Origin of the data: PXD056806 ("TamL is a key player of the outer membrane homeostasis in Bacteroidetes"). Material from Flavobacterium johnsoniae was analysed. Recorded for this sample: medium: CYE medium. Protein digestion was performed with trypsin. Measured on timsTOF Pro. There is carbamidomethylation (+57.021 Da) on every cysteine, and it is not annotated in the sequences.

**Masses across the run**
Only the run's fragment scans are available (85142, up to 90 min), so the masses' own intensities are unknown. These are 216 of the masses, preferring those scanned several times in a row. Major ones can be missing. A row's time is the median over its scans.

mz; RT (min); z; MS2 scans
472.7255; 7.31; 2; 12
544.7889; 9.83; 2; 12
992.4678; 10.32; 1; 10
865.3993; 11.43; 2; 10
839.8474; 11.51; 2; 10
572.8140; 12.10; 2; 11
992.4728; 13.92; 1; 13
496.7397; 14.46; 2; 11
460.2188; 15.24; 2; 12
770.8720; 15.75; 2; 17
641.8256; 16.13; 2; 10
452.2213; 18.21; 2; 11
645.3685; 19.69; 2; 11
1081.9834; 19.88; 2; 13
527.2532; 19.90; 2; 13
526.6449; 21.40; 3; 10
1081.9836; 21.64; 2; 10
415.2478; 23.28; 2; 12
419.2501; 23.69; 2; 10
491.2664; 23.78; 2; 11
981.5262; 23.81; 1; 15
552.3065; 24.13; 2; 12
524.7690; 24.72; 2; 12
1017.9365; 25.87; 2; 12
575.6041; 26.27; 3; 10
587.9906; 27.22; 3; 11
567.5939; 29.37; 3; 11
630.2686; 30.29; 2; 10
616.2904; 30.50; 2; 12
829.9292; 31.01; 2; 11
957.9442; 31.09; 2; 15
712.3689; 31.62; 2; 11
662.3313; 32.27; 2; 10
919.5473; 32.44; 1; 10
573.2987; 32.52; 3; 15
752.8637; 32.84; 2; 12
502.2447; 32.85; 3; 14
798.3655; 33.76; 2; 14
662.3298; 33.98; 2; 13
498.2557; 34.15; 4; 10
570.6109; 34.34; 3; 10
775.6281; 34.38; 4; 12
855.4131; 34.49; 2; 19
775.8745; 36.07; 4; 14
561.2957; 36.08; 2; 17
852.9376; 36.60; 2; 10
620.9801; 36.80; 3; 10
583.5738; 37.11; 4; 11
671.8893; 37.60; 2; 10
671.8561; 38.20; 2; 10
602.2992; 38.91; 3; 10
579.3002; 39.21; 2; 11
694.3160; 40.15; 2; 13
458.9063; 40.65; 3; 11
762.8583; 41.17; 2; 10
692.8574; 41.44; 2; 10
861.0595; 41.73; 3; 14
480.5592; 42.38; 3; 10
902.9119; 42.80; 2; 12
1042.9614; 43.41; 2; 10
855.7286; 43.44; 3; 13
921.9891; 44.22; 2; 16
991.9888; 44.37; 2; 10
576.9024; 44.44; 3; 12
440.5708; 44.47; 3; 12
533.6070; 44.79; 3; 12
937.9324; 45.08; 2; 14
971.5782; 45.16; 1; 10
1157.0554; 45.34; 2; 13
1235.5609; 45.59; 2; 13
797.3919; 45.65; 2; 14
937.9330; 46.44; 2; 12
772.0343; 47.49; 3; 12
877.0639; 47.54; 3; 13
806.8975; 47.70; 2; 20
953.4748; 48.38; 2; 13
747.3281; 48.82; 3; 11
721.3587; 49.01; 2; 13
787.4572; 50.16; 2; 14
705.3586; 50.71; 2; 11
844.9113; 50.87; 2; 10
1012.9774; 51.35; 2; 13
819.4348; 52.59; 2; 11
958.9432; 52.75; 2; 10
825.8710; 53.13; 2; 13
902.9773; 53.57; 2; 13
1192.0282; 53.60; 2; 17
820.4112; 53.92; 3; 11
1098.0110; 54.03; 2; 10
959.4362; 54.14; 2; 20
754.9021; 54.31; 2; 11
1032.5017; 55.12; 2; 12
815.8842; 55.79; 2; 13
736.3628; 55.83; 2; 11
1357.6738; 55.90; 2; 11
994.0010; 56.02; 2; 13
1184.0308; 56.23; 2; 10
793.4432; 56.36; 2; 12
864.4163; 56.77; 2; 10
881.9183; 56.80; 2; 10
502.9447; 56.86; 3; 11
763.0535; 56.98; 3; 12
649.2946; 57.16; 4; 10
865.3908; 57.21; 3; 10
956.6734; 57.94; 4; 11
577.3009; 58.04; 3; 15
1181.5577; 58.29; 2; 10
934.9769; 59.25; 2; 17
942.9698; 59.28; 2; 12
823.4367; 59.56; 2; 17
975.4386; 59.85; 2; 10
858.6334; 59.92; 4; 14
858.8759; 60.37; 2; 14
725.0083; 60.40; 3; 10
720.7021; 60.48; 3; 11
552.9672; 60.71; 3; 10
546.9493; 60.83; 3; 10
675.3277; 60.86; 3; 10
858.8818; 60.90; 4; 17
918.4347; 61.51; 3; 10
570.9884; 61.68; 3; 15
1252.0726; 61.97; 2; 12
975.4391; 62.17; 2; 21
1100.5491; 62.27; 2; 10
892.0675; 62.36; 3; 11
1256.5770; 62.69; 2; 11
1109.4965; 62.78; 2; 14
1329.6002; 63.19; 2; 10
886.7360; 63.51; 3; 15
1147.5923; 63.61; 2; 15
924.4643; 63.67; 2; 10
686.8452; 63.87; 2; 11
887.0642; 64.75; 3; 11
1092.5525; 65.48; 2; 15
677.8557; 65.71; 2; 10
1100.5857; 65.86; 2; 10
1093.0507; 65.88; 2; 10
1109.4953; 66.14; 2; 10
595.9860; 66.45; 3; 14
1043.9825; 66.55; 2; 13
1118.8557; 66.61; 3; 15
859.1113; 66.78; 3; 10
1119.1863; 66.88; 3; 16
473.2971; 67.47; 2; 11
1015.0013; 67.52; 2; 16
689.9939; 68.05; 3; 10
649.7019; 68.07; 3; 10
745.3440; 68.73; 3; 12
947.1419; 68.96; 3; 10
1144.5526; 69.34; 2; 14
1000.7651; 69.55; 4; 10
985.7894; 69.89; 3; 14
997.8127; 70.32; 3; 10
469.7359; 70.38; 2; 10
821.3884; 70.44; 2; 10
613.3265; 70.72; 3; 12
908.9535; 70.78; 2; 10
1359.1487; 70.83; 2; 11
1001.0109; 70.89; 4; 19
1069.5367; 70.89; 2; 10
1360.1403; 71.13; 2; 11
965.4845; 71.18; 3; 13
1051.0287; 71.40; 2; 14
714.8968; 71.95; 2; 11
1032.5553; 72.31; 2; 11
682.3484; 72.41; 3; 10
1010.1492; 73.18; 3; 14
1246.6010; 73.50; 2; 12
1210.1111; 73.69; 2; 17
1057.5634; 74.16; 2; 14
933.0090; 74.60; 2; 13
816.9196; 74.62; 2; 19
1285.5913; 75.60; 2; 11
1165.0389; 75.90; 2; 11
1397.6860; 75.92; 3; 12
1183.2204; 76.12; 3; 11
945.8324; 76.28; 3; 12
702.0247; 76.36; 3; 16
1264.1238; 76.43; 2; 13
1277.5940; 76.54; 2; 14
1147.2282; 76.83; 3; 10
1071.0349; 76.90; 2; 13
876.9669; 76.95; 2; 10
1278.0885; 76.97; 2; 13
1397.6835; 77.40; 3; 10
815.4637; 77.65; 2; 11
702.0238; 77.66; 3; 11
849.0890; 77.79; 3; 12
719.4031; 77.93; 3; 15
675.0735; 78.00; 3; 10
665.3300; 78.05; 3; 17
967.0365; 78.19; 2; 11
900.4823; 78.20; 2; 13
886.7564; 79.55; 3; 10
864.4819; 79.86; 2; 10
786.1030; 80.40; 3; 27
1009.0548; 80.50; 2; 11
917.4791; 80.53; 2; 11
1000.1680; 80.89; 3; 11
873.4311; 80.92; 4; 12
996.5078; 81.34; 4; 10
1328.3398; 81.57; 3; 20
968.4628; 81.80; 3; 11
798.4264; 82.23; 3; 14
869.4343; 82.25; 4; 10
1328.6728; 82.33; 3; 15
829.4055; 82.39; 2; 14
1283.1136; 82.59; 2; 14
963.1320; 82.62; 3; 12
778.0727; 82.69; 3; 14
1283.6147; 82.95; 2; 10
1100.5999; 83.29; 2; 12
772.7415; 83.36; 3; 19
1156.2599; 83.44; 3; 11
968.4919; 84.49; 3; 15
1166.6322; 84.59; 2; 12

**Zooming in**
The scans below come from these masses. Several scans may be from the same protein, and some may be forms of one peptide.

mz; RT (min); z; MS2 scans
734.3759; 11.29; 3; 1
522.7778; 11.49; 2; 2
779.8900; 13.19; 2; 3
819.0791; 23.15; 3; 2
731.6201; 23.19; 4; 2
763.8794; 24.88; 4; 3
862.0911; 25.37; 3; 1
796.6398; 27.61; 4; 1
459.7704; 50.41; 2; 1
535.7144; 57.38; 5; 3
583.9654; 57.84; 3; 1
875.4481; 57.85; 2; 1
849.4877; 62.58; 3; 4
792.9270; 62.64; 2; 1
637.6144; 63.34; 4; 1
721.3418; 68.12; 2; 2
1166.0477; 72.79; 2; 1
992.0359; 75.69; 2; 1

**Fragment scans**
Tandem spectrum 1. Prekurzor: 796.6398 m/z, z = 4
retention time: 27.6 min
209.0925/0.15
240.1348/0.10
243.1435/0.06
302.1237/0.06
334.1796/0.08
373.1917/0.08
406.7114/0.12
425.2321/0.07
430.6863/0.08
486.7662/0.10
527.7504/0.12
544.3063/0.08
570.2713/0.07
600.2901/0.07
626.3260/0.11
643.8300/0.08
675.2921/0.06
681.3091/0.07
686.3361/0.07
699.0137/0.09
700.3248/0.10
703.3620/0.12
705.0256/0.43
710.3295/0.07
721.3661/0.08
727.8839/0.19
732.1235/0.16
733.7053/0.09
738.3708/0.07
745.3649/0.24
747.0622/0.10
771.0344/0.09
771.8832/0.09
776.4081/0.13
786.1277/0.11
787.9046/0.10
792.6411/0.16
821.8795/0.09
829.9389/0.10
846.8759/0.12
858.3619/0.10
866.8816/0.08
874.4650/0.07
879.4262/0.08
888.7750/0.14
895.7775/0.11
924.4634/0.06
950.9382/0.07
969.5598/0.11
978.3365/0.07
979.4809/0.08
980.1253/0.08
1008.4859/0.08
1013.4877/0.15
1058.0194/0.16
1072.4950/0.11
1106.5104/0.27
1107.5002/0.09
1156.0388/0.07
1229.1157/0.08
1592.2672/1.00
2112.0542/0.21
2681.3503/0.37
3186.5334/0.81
Annotated peaks: 240.1348 = int. PAA; 373.1917 = y(7)^2+; 486.7662 = y(9)^2+; 527.7504 = b(9)-18^2+; 600.2901 = b(5); 643.8300 = y(12)^2+; 727.8839 = y(14)^2+; 738.3708 = y(21)^3+; 745.3649 = y(7); 771.0344 = b(21)^3+; 821.8795 = b(14)^2+; 858.3619 = b(7); 879.4262 = y(17)^2+; 979.4809 = b(27)^3+; 1072.4950 = b(9); 1106.5104 = b(20)^2+; 1156.0388 = b(21)^2+; 1592.2672 = prec^2+; 2112.0542 = y(20); 2681.3503 = y(25)
Shortlist:
- MENKPEEITPEKTDSPAAENVKPAAEETK - 0.90

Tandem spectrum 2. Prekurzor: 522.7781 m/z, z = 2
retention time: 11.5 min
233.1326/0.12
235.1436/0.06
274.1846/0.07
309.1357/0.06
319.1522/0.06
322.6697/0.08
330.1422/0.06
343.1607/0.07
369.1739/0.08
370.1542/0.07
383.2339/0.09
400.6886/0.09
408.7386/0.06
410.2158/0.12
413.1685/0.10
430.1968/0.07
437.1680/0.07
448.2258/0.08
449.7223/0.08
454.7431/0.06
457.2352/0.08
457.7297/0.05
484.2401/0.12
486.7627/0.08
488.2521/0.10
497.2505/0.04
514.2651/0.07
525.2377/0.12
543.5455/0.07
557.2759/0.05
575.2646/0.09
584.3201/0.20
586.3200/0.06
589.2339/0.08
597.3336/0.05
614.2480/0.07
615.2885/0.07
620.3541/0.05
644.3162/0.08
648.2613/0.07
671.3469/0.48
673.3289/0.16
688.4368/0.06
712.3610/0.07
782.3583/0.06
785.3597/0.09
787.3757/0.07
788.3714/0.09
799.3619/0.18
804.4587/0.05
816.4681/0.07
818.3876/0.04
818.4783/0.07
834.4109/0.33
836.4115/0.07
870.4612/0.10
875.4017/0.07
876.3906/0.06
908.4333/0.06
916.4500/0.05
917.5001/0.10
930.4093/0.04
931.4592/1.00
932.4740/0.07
Annotated peaks: 383.2339 = y(3); 449.7223 = b(8)^2+; 457.2352 = y(8)-18^2+; 457.7297 = y(8)-17^2+; 514.2651 = prec-17^2+; 584.3201 = y(5); 644.3162 = b(6)-18; 671.3469 = y(6); 782.3583 = b(7)-17; 799.3619 = b(7); 834.4109 = y(7); 931.4592 = y(8)
Shortlist:
- LPYSSNHVK - 0.99

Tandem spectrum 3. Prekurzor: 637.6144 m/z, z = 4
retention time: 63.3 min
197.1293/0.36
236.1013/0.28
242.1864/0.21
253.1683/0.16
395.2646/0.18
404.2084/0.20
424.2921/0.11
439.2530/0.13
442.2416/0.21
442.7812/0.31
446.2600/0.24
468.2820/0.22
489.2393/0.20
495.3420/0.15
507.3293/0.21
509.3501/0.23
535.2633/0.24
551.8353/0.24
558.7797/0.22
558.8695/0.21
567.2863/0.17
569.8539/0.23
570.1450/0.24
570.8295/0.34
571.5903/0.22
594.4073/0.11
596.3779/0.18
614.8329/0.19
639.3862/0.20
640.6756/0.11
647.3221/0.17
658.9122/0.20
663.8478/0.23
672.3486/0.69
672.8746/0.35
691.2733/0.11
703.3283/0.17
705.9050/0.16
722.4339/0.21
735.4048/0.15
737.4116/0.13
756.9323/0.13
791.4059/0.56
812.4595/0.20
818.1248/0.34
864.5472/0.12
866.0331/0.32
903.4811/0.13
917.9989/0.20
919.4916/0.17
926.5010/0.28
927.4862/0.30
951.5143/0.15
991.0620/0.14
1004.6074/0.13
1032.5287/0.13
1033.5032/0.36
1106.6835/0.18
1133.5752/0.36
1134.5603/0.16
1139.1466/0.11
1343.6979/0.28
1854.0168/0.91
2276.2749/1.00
Annotated peaks: 404.2084 = y(4); 424.2921 = int. PVVK; 439.2530 = int. VIEP; 468.2820 = b(5); 558.7797 = y(10)-17^2+; 567.2863 = y(10)^2+; 614.8329 = y(11)-18^2+; 663.8478 = y(12)-17^2+; 672.3486 = y(12)^2+; 903.4811 = y(8); 917.9989 = y(17)-18^2+; 991.0620 = y(18)^2+; 1032.5287 = y(9); 1133.5752 = y(10); 1343.6979 = y(12); 2276.2749 = y(21)
Shortlist:
- VTAPVVKPAVIEPITEIKEEN[+0.9840]AAK - 0.75

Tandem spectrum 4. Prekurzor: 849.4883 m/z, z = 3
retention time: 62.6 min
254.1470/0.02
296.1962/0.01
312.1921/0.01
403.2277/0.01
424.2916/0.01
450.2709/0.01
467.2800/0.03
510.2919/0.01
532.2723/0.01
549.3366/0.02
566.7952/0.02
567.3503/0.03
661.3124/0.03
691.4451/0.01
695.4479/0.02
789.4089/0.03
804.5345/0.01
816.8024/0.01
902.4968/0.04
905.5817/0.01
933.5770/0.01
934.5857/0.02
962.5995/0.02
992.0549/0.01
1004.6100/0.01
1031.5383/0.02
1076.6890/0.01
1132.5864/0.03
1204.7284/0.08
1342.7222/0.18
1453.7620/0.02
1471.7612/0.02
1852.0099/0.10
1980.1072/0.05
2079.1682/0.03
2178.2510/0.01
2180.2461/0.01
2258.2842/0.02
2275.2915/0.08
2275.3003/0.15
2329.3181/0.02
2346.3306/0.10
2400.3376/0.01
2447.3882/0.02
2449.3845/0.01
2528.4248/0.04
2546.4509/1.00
Annotated peaks: 254.1470 = b(3)-18; 296.1962 = int. PVV; 312.1921 = int. PIT; 403.2277 = y(4); 424.2916 = int. PVVK; 450.2709 = b(5)-18; 510.2919 = int. PAVIE; 532.2723 = y(5); 549.3366 = b(6)-18; 566.7952 = y(10)^2+; 567.3503 = b(6); 661.3124 = y(6); 695.4479 = b(7); 789.4089 = y(7); 902.4968 = y(8); 962.5995 = b(10); 1031.5383 = y(9); 1132.5864 = y(10); 1204.7284 = b(12); 1342.7222 = y(12); 1453.7620 = y(13)-18; 1471.7612 = y(13); 1852.0099 = y(17); 1980.1072 = y(18); 2079.1682 = y(19); 2178.2510 = y(20); 2258.2842 = b(21); 2275.2915 = y(21); 2329.3181 = b(22); 2346.3306 = y(22); 2400.3376 = b(23); 2447.3882 = y(23); 2546.4509 = prec
Shortlist:
- VTAPVVKPAVIEPITEIKEENAAK - 0.99

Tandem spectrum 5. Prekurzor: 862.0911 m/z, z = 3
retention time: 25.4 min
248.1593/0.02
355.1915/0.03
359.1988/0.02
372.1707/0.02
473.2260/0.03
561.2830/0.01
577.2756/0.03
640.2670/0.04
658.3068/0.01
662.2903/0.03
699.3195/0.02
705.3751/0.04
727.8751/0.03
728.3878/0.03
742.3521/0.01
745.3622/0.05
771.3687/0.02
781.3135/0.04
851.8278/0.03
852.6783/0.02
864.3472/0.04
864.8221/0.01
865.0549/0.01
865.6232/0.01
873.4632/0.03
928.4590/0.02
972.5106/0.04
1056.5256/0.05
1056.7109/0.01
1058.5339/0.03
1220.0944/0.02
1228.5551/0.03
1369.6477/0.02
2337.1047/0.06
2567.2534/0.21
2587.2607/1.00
Compared with scan 1, this peptide measures about 599.28 Da lighter. Recurring here: scan 1's y(7) and y(14)^2+. Shifted by that mass: that scan's b(9) to 473.2260 (b(4) here).
Annotated peaks: 248.1593 = y(2); 359.1988 = y(3)-18; 372.1707 = b(3); 473.2260 = b(4); 577.2756 = y(5); 699.3195 = b(6); 727.8751 = y(14)^2+; 745.3622 = y(7); 873.4632 = y(8); 928.4590 = b(8); 1056.5256 = y(20)^2+; 1369.6477 = b(13); 2337.1047 = b(22)
Shortlist:
- EEITPEKTDSPAAENVKPAAEETK - 0.90

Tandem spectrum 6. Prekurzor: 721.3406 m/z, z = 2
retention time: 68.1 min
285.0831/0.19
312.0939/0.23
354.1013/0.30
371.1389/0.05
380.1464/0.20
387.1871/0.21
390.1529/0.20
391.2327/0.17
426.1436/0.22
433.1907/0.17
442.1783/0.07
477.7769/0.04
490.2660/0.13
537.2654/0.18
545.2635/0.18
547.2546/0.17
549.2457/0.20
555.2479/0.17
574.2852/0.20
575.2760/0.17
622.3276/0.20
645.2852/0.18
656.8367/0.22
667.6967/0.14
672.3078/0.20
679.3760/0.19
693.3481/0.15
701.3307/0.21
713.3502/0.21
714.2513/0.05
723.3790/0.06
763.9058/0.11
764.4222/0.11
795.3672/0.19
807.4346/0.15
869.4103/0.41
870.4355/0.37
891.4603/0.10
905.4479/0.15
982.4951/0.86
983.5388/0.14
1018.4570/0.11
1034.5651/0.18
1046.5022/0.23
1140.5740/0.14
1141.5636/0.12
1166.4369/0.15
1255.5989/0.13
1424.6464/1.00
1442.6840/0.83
Annotated peaks: 371.1389 = b(3)-18; 442.1783 = b(4)-18; 537.2654 = y(4); 555.2479 = b(5)-18; 869.4103 = y(7); 982.4951 = y(8); 1140.5740 = y(10); 1255.5989 = y(11)
Shortlist:
- WDSALFANENFK - 0.90

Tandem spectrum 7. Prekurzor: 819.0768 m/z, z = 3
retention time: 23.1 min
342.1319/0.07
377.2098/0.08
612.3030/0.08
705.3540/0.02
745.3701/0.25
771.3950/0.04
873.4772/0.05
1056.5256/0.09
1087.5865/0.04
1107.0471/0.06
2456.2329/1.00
Against scan 5, this peptide measures about 129.04 Da lighter. Recurring here: that scan's y(7), y(8) and y(20)^2+.
Annotated peaks: 377.2098 = y(3); 612.3030 = b(12)-17^2+; 745.3701 = y(7); 771.3950 = y(15)^2+; 873.4772 = y(8); 1056.5256 = y(20)^2+; 1107.0471 = y(21)^2+
Shortlist:
- EITPEKTDSPAAENVKPAAEETK - 0.90

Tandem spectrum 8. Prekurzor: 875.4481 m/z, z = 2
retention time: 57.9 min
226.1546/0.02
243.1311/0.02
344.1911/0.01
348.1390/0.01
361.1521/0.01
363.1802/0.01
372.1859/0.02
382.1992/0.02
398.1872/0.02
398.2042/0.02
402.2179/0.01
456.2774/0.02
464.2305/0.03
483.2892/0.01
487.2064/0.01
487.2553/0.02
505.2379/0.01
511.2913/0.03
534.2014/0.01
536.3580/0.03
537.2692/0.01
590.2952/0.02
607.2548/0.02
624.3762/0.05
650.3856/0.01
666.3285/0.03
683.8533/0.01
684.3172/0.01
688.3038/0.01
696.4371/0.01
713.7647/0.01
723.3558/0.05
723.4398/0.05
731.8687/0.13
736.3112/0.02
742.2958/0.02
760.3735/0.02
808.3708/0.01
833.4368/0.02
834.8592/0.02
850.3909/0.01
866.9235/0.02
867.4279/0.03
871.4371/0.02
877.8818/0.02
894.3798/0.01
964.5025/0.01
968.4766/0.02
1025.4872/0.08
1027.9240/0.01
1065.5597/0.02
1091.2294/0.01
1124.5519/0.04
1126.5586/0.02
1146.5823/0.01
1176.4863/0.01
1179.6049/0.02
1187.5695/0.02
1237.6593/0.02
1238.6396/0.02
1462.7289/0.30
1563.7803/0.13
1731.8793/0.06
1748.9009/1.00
Annotated peaks: 590.2952 = y(10)^2+; 650.3856 = y(5); 723.3558 = y(12)-17^2+; 731.8687 = y(12)^2+; 866.9235 = prec-17^2+; 867.4279 = prec-17^2+ M+1; 964.5025 = y(8); 1065.5597 = y(9); 1179.6049 = y(10); 1462.7289 = y(12); 1563.7803 = y(13)
Shortlist:
- SVTPWNTEANDFIKK - 0.90

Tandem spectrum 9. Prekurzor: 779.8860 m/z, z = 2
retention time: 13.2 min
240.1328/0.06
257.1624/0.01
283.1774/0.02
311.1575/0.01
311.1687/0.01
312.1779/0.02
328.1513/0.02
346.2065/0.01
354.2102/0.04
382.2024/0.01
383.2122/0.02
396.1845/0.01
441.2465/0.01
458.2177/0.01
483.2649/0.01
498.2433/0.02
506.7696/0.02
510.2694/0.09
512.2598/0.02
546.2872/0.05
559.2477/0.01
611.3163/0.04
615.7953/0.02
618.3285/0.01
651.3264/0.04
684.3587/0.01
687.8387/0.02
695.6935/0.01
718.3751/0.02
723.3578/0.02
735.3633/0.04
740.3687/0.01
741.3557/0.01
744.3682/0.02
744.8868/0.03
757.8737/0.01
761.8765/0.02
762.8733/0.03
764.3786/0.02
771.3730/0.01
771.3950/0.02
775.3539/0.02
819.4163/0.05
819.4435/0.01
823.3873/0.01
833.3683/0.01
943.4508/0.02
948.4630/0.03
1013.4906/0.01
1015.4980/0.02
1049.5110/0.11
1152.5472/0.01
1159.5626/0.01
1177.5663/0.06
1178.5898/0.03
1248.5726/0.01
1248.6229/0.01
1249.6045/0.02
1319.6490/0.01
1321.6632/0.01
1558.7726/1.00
Annotated peaks: 240.1328 = b(3); 257.1624 = y(2)-18; 283.1774 = a(4); 311.1687 = b(4); 346.2065 = y(3); 382.2024 = b(5); 458.2177 = y(4)-17; 510.2694 = b(6); 546.2872 = y(5); 611.3163 = b(7); 615.7953 = y(12)-18^2+; 651.3264 = y(13)-18^2+; 718.3751 = y(7); 735.3633 = y(15)-18^2+; 740.3687 = b(8); 744.3682 = y(15)^2+; 771.3730 = prec-17^2+; 819.4163 = y(8); 823.3873 = b(9)-18; 948.4630 = y(9); 1013.4906 = b(11); 1049.5110 = y(10); 1159.5626 = y(11)-18; 1177.5663 = y(11); 1248.6229 = y(12); 1319.6490 = y(13); 1558.7726 = prec
Shortlist:
- APAAAQTETTAAEAQK - 0.99

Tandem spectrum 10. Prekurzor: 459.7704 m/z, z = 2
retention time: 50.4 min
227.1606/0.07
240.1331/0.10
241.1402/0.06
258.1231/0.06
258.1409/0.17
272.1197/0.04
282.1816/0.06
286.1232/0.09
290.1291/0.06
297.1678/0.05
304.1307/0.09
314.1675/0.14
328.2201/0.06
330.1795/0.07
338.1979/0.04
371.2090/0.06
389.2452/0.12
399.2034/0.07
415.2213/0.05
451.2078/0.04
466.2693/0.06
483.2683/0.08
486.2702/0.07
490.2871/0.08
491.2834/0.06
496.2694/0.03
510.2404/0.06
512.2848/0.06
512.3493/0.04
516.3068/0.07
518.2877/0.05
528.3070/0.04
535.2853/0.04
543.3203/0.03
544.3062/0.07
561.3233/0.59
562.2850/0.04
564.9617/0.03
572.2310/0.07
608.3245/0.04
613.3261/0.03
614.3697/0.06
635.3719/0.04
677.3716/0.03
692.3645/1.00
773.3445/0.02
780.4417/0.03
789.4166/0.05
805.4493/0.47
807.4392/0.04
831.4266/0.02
Annotated peaks: 286.1232 = int. MAT-18; 304.1307 = int. MAT; 415.2213 = int. ATLE; 490.2871 = y(4); 512.2848 = b(5)-18; 561.3233 = y(5); 692.3645 = y(6); 805.4493 = y(7)
Shortlist:
- LLMATLEK - 0.99

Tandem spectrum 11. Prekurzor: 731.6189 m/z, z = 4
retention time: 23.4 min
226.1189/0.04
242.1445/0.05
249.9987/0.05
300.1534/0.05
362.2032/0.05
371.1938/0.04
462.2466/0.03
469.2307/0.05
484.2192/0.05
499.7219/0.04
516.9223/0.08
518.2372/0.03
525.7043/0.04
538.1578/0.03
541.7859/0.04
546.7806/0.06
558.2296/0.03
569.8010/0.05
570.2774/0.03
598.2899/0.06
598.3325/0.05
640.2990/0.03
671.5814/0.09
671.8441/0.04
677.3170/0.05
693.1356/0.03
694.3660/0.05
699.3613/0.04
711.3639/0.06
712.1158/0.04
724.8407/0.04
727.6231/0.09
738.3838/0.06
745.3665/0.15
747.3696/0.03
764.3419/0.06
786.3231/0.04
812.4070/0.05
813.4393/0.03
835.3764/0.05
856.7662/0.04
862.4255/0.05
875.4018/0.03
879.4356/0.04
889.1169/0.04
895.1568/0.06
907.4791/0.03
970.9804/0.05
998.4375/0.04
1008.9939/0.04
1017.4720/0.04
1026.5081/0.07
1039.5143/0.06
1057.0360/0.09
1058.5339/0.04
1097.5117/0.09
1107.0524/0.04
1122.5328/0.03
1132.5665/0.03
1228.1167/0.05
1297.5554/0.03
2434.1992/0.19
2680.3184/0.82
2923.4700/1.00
Relative to scan 1, this peptide measures about 260.08 Da lighter. Recurring here: that scan's y(7), y(17)^2+ and y(21)^3+. Shifted by that mass: that scan's b(7) to 598.2899 (b(5) here), b(9) to 812.4070 (b(7) here).
Annotated peaks: 226.1189 = b(2)-17; 570.2774 = b(16)^3+; 598.2899 = b(5); 711.3639 = b(6); 738.3838 = y(21)^3+; 745.3665 = y(7); 812.4070 = b(7); 879.4356 = y(17)^2+; 1017.4720 = b(19)-17^2+; 1107.0524 = y(21)^2+; 1228.1167 = y(23)^2+; 2923.4700 = prec
Shortlist:
- NKPEEITPEKTDSPAAENVKPAAEETK - 0.90

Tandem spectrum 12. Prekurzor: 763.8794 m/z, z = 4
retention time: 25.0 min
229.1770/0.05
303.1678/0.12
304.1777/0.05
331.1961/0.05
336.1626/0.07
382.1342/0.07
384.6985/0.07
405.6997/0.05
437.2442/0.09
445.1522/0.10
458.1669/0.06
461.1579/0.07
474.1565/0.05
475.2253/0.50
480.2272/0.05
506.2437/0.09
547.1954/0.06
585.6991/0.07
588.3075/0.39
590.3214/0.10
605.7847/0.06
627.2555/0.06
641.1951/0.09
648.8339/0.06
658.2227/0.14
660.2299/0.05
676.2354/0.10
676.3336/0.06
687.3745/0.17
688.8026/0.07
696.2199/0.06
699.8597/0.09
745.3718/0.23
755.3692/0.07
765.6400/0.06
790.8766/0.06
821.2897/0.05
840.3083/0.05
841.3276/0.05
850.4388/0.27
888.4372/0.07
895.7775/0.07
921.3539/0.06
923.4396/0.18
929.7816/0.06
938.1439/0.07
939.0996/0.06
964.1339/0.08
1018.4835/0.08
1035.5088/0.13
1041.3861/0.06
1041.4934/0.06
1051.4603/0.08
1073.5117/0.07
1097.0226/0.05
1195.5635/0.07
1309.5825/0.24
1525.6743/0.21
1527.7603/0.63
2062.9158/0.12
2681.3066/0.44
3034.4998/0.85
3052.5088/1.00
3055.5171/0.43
Annotated peaks: 437.2442 = y(8)^2+; 506.2437 = y(4); 745.3718 = y(7); 790.8766 = b(14)-18^2+; 923.4396 = b(8)-18; 2062.9158 = b(19)-18; 2681.3066 = y(25); 3052.5088 = prec
Shortlist:
- ENKPEEITPEKTDSPAAENVKPAAEETK - 0.60
Further peaks fit a co-eluting peptide: ESNCGQYVIGDQR, 2+, precursor 763.33. Ions: 475.2253 = y(4); 588.3075 = y(5); 676.2354 = b(6); 687.3745 = y(6); 850.4388 = y(7)

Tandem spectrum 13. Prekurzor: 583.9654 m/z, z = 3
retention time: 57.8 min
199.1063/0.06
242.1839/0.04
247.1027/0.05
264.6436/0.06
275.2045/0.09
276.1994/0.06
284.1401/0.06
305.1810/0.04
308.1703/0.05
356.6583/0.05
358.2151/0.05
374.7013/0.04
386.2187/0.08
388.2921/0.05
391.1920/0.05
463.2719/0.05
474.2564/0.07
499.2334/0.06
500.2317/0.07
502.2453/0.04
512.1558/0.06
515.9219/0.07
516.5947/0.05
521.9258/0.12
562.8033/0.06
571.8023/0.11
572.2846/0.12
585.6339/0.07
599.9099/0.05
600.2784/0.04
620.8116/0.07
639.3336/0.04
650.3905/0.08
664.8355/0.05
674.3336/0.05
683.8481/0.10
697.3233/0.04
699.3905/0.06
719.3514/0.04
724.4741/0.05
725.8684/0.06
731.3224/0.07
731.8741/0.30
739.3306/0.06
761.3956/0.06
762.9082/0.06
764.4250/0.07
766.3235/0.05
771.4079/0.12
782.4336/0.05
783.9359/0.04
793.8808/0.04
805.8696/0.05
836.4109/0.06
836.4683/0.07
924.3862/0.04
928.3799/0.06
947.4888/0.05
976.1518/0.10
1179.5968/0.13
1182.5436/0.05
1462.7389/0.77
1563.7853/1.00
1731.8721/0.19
The same neutral mass as scan 8, in a different charge state and at about the same time. Shared peaks include that scan's y(5), y(10), y(12), y(12)^2+ and y(13).
Annotated peaks: 199.1063 = int. TP; 275.2045 = y(2); 284.1401 = int. PW; 388.2921 = y(3); 499.2334 = int. TPWN; 650.3905 = y(5); 674.3336 = y(11)-18^2+; 731.8741 = y(12)^2+; 764.4250 = y(6); 793.8808 = b(14)-17^2+; 947.4888 = y(8)-17; 1179.5968 = y(10); 1462.7389 = y(12); 1563.7853 = y(13)
Shortlist:
- SVTPWNTEANDFIKK - 0.99

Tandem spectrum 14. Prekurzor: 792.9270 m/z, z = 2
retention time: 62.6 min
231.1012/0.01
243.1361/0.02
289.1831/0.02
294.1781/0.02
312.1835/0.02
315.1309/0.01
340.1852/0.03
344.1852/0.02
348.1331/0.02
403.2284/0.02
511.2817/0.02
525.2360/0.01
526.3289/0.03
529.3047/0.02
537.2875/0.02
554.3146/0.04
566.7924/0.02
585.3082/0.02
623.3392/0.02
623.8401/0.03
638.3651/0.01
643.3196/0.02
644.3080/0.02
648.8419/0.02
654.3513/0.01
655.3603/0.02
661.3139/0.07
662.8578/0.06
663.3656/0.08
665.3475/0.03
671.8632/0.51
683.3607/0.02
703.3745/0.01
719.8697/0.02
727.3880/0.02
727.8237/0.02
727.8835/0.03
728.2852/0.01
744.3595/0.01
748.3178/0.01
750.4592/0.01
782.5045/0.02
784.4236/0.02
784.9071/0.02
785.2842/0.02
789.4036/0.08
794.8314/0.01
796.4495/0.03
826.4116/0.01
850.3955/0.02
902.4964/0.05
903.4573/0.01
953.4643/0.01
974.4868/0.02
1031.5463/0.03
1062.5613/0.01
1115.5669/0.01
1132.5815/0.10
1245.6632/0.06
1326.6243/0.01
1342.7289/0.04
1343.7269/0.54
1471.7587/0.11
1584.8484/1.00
Compared with scan 4, the neutral mass is about 961.60 Da lighter. Recurring here: scan 4's y(6), y(7), y(8), y(9), y(10), y(10)^2+, y(12) and y(13).
Annotated peaks: 243.1361 = b(2); 289.1831 = y(3); 315.1309 = int. ENA; 340.1852 = b(3); 403.2284 = y(4); 554.3146 = b(5); 566.7924 = y(10)^2+; 623.3392 = y(11)^2+; 623.8401 = y(11)^2+ M+1; 648.8419 = b(11)^2+; 655.3603 = a(6); 661.3139 = y(6); 662.8578 = y(12)-18^2+; 663.3656 = y(12)-18^2+ M+1; 665.3475 = b(6)-18; 671.8632 = y(12)^2+; 683.3607 = b(6); 719.8697 = b(13)^2+; 727.3880 = y(13)-18^2+; 727.8835 = y(13)-17^2+; 784.4236 = prec-17^2+; 789.4036 = y(7); 796.4495 = b(7); 902.4964 = y(8); 1031.5463 = y(9); 1115.5669 = y(10)-17; 1132.5815 = y(10); 1245.6632 = y(11); 1342.7289 = y(12); 1471.7587 = y(13); 1584.8484 = prec
Shortlist:
- IEPITEIKEENAAK - 0.99

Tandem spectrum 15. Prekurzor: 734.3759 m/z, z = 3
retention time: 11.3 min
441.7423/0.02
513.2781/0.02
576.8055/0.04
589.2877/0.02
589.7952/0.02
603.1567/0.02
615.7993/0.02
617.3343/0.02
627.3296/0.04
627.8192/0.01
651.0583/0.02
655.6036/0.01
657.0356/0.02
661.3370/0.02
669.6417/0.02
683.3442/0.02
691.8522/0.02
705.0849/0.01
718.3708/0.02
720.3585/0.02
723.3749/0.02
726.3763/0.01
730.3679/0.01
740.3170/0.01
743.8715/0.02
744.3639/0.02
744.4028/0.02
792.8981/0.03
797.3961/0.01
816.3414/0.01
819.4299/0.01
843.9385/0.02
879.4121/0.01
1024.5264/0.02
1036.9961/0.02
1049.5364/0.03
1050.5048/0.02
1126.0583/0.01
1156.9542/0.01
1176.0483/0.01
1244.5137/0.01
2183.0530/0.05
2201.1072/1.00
Relative to scan 9, the neutral mass is about 642.35 Da heavier. Shared peaks include scan 9's y(7), y(8) and y(15)^2+.
Annotated peaks: 441.7423 = b(8)^2+; 576.8055 = b(11)^2+; 589.2877 = y(11)^2+; 615.7993 = y(12)-18^2+; 617.3343 = y(6); 627.3296 = b(12)^2+; 683.3442 = b(13)-17^2+; 691.8522 = b(13)^2+; 718.3708 = y(7); 744.3639 = y(15)^2+; 792.8981 = b(15)^2+; 819.4299 = y(8); 843.9385 = y(17)^2+; 1024.5264 = b(10); 1036.9961 = y(20)^2+; 2201.1072 = prec
Shortlist:
- KEEQKAPAAAQTETTAAEAQK - 0.99

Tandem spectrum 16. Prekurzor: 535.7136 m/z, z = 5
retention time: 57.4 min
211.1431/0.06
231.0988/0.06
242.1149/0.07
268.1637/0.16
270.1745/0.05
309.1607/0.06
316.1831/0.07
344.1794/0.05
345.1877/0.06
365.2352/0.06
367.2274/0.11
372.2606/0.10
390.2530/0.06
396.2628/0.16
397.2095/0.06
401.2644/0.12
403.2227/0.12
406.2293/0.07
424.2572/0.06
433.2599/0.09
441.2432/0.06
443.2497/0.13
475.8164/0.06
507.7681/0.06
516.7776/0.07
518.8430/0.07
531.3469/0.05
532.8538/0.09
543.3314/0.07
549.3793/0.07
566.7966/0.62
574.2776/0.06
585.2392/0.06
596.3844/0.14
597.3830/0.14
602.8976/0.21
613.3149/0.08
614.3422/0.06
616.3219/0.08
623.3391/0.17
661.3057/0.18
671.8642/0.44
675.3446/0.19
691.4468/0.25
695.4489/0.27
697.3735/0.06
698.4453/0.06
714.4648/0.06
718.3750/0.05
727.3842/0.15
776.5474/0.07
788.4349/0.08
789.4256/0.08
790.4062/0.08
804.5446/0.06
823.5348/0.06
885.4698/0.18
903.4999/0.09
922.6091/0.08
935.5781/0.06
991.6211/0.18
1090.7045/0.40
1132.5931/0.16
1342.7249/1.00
Against scan 4, the neutral mass is about 128.09 Da heavier. Recurring here: that scan's y(4), y(6), y(7), y(10), y(10)^2+ and y(12). Shifted by that mass: that scan's b(6) to 695.4489 (b(7) here), b(7) to 823.5348 (b(8) here), b(10) to 1090.7045 (b(11) here).
Annotated peaks: 211.1431 = b(2)-17; 231.0988 = int. TE; 268.1637 = int. APV; 344.1794 = int. ITE; 396.2628 = int. VKPA; 403.2227 = y(4); 507.7681 = y(9)-17^2+; 566.7966 = y(10)^2+; 596.3844 = b(6); 614.3422 = y(11)-18^2+; 623.3391 = y(11)^2+; 661.3057 = y(6); 671.8642 = y(12)^2+; 695.4489 = b(7); 727.3842 = y(13)-18^2+; 789.4256 = y(7); 823.5348 = b(8); 885.4698 = y(8)-17; 991.6211 = b(10); 1090.7045 = b(11); 1132.5931 = y(10); 1342.7249 = y(12)
Shortlist:
- KVTAPVVKPAVIEPITEIKEENAAK - 0.90

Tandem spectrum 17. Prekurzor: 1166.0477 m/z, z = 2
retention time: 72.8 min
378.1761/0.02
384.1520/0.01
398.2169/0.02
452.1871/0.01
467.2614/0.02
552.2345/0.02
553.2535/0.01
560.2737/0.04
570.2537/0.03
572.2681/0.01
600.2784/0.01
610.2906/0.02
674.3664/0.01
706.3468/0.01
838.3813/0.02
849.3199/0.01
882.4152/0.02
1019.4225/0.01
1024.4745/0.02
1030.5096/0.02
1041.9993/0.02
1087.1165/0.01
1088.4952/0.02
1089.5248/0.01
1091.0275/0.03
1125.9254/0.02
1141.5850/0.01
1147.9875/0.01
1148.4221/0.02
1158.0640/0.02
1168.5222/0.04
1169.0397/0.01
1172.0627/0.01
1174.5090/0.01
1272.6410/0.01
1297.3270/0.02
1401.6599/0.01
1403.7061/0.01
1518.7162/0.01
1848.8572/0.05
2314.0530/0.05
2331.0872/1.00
Annotated peaks: 378.1761 = b(3)-18; 552.2345 = b(5)-18; 560.2737 = y(4); 570.2537 = b(5); 1041.9993 = y(17)^2+; 1174.5090 = b(10); 1848.8572 = y(15); 2331.0872 = prec
Shortlist:
- FTFSSPTYENQENLLYSYK - 0.90

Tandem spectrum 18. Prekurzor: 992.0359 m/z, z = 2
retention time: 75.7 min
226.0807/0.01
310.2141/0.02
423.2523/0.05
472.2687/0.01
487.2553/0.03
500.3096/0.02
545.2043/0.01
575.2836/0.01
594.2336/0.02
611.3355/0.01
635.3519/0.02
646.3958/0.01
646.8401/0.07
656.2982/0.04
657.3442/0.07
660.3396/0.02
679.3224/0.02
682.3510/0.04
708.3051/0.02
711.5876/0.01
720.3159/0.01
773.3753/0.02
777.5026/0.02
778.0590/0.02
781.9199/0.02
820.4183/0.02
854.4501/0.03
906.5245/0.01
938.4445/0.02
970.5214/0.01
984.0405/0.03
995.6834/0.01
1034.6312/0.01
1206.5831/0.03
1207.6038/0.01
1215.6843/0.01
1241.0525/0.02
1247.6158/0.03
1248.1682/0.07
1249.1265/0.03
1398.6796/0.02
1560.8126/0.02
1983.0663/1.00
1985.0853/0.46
Annotated peaks: 310.2141 = b(3)-18; 423.2523 = y(3); 657.3442 = b(6); 660.3396 = b(11)^2+; 820.4183 = b(7); 906.5245 = y(7); 1034.6312 = y(8); 1206.5831 = b(10); 1560.8126 = b(13); 1983.0663 = prec
Shortlist:
- LLTAEEYEKEIQLYLK - 0.90

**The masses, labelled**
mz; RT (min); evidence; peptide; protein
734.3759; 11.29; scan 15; KEEQKAPAAAQTETTAAEAQK; Hypothetical lipoprotein (A5FNC0)
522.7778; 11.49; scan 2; LPYSSNHVK; Two component regulator three Y domain protein (A5FJN1)
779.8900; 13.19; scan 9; APAAAQTETTAAEAQK; Hypothetical lipoprotein (A5FNC0)
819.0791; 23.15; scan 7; EITPEKTDSPAAENVKPAAEETK; Uncharacterized protein (A0A1M5ILU5)
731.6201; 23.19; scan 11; NKPEEITPEKTDSPAAENVKPAAEETK; Uncharacterized protein (A0A1M5ILU5)
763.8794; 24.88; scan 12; ENKPEEITPEKTDSPAAENVKPAAEETK (uncertain); Uncharacterized protein (A0A1M5ILU5), if the peptide is right
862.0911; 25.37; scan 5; EEITPEKTDSPAAENVKPAAEETK; Uncharacterized protein (A0A1M5ILU5)
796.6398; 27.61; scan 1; MENKPEEITPEKTDSPAAENVKPAAEETK; Uncharacterized protein (A0A1M5ILU5)
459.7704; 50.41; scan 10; LLMATLEK; Two component regulator three Y domain protein (A5FJN1)
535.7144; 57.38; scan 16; KVTAPVVKPAVIEPITEIKEENAAK; Uncharacterized protein (A0A1M5ILU5)
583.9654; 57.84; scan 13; SVTPWNTEANDFIKK; Two component regulator three Y domain protein (A5FJN1)
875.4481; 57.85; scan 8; SVTPWNTEANDFIKK; Two component regulator three Y domain protein (A5FJN1)
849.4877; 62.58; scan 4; VTAPVVKPAVIEPITEIKEENAAK; Uncharacterized protein (A0A1M5ILU5)
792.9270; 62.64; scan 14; IEPITEIKEENAAK; Uncharacterized protein (A0A1M5ILU5)
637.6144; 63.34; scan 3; VTAPVVKPAVIEPITEIKEEN[+0.9840]AAK (uncertain); Uncharacterized protein (A0A1M5ILU5), if the peptide is right
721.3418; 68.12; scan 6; WDSALFANENFK; Lycopene beta and epsilon cyclase (A5FLG7)
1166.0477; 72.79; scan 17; FTFSSPTYENQENLLYSYK; Two component regulator three Y domain protein (A5FJN1)
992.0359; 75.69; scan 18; LLTAEEYEKEIQLYLK; Lycopene beta and epsilon cyclase (A5FLG7)

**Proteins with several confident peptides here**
- Scans 1, 4, 5, 7, 11, 14 and 16: 7 peptides of Uncharacterized protein (SAMN05444388_102164, A0A1M5ILU5). These scans cover residues 1-29 and 90-114 of its 206 residues. Scans 3 and 12 may belong here too.
- Scans 2, 8, 10, 13 and 17: 4 peptides of Two component regulator three Y domain protein (Fjoh_1559, A5FJN1). These scans cover residues 221-228, 237-251 and 661-688 of its 959 residues.
- Scans 6 and 18: 2 peptides of Lycopene beta and epsilon cyclase (Fjoh_0926, A5FLG7). These scans cover residues 71-82 and 222-237 of its 389 residues.
- Scans 9 and 15: 2 peptides of Hypothetical lipoprotein (Fjoh_0264, A5FNC0). These scans cover residues 234-254 of its 254 residues.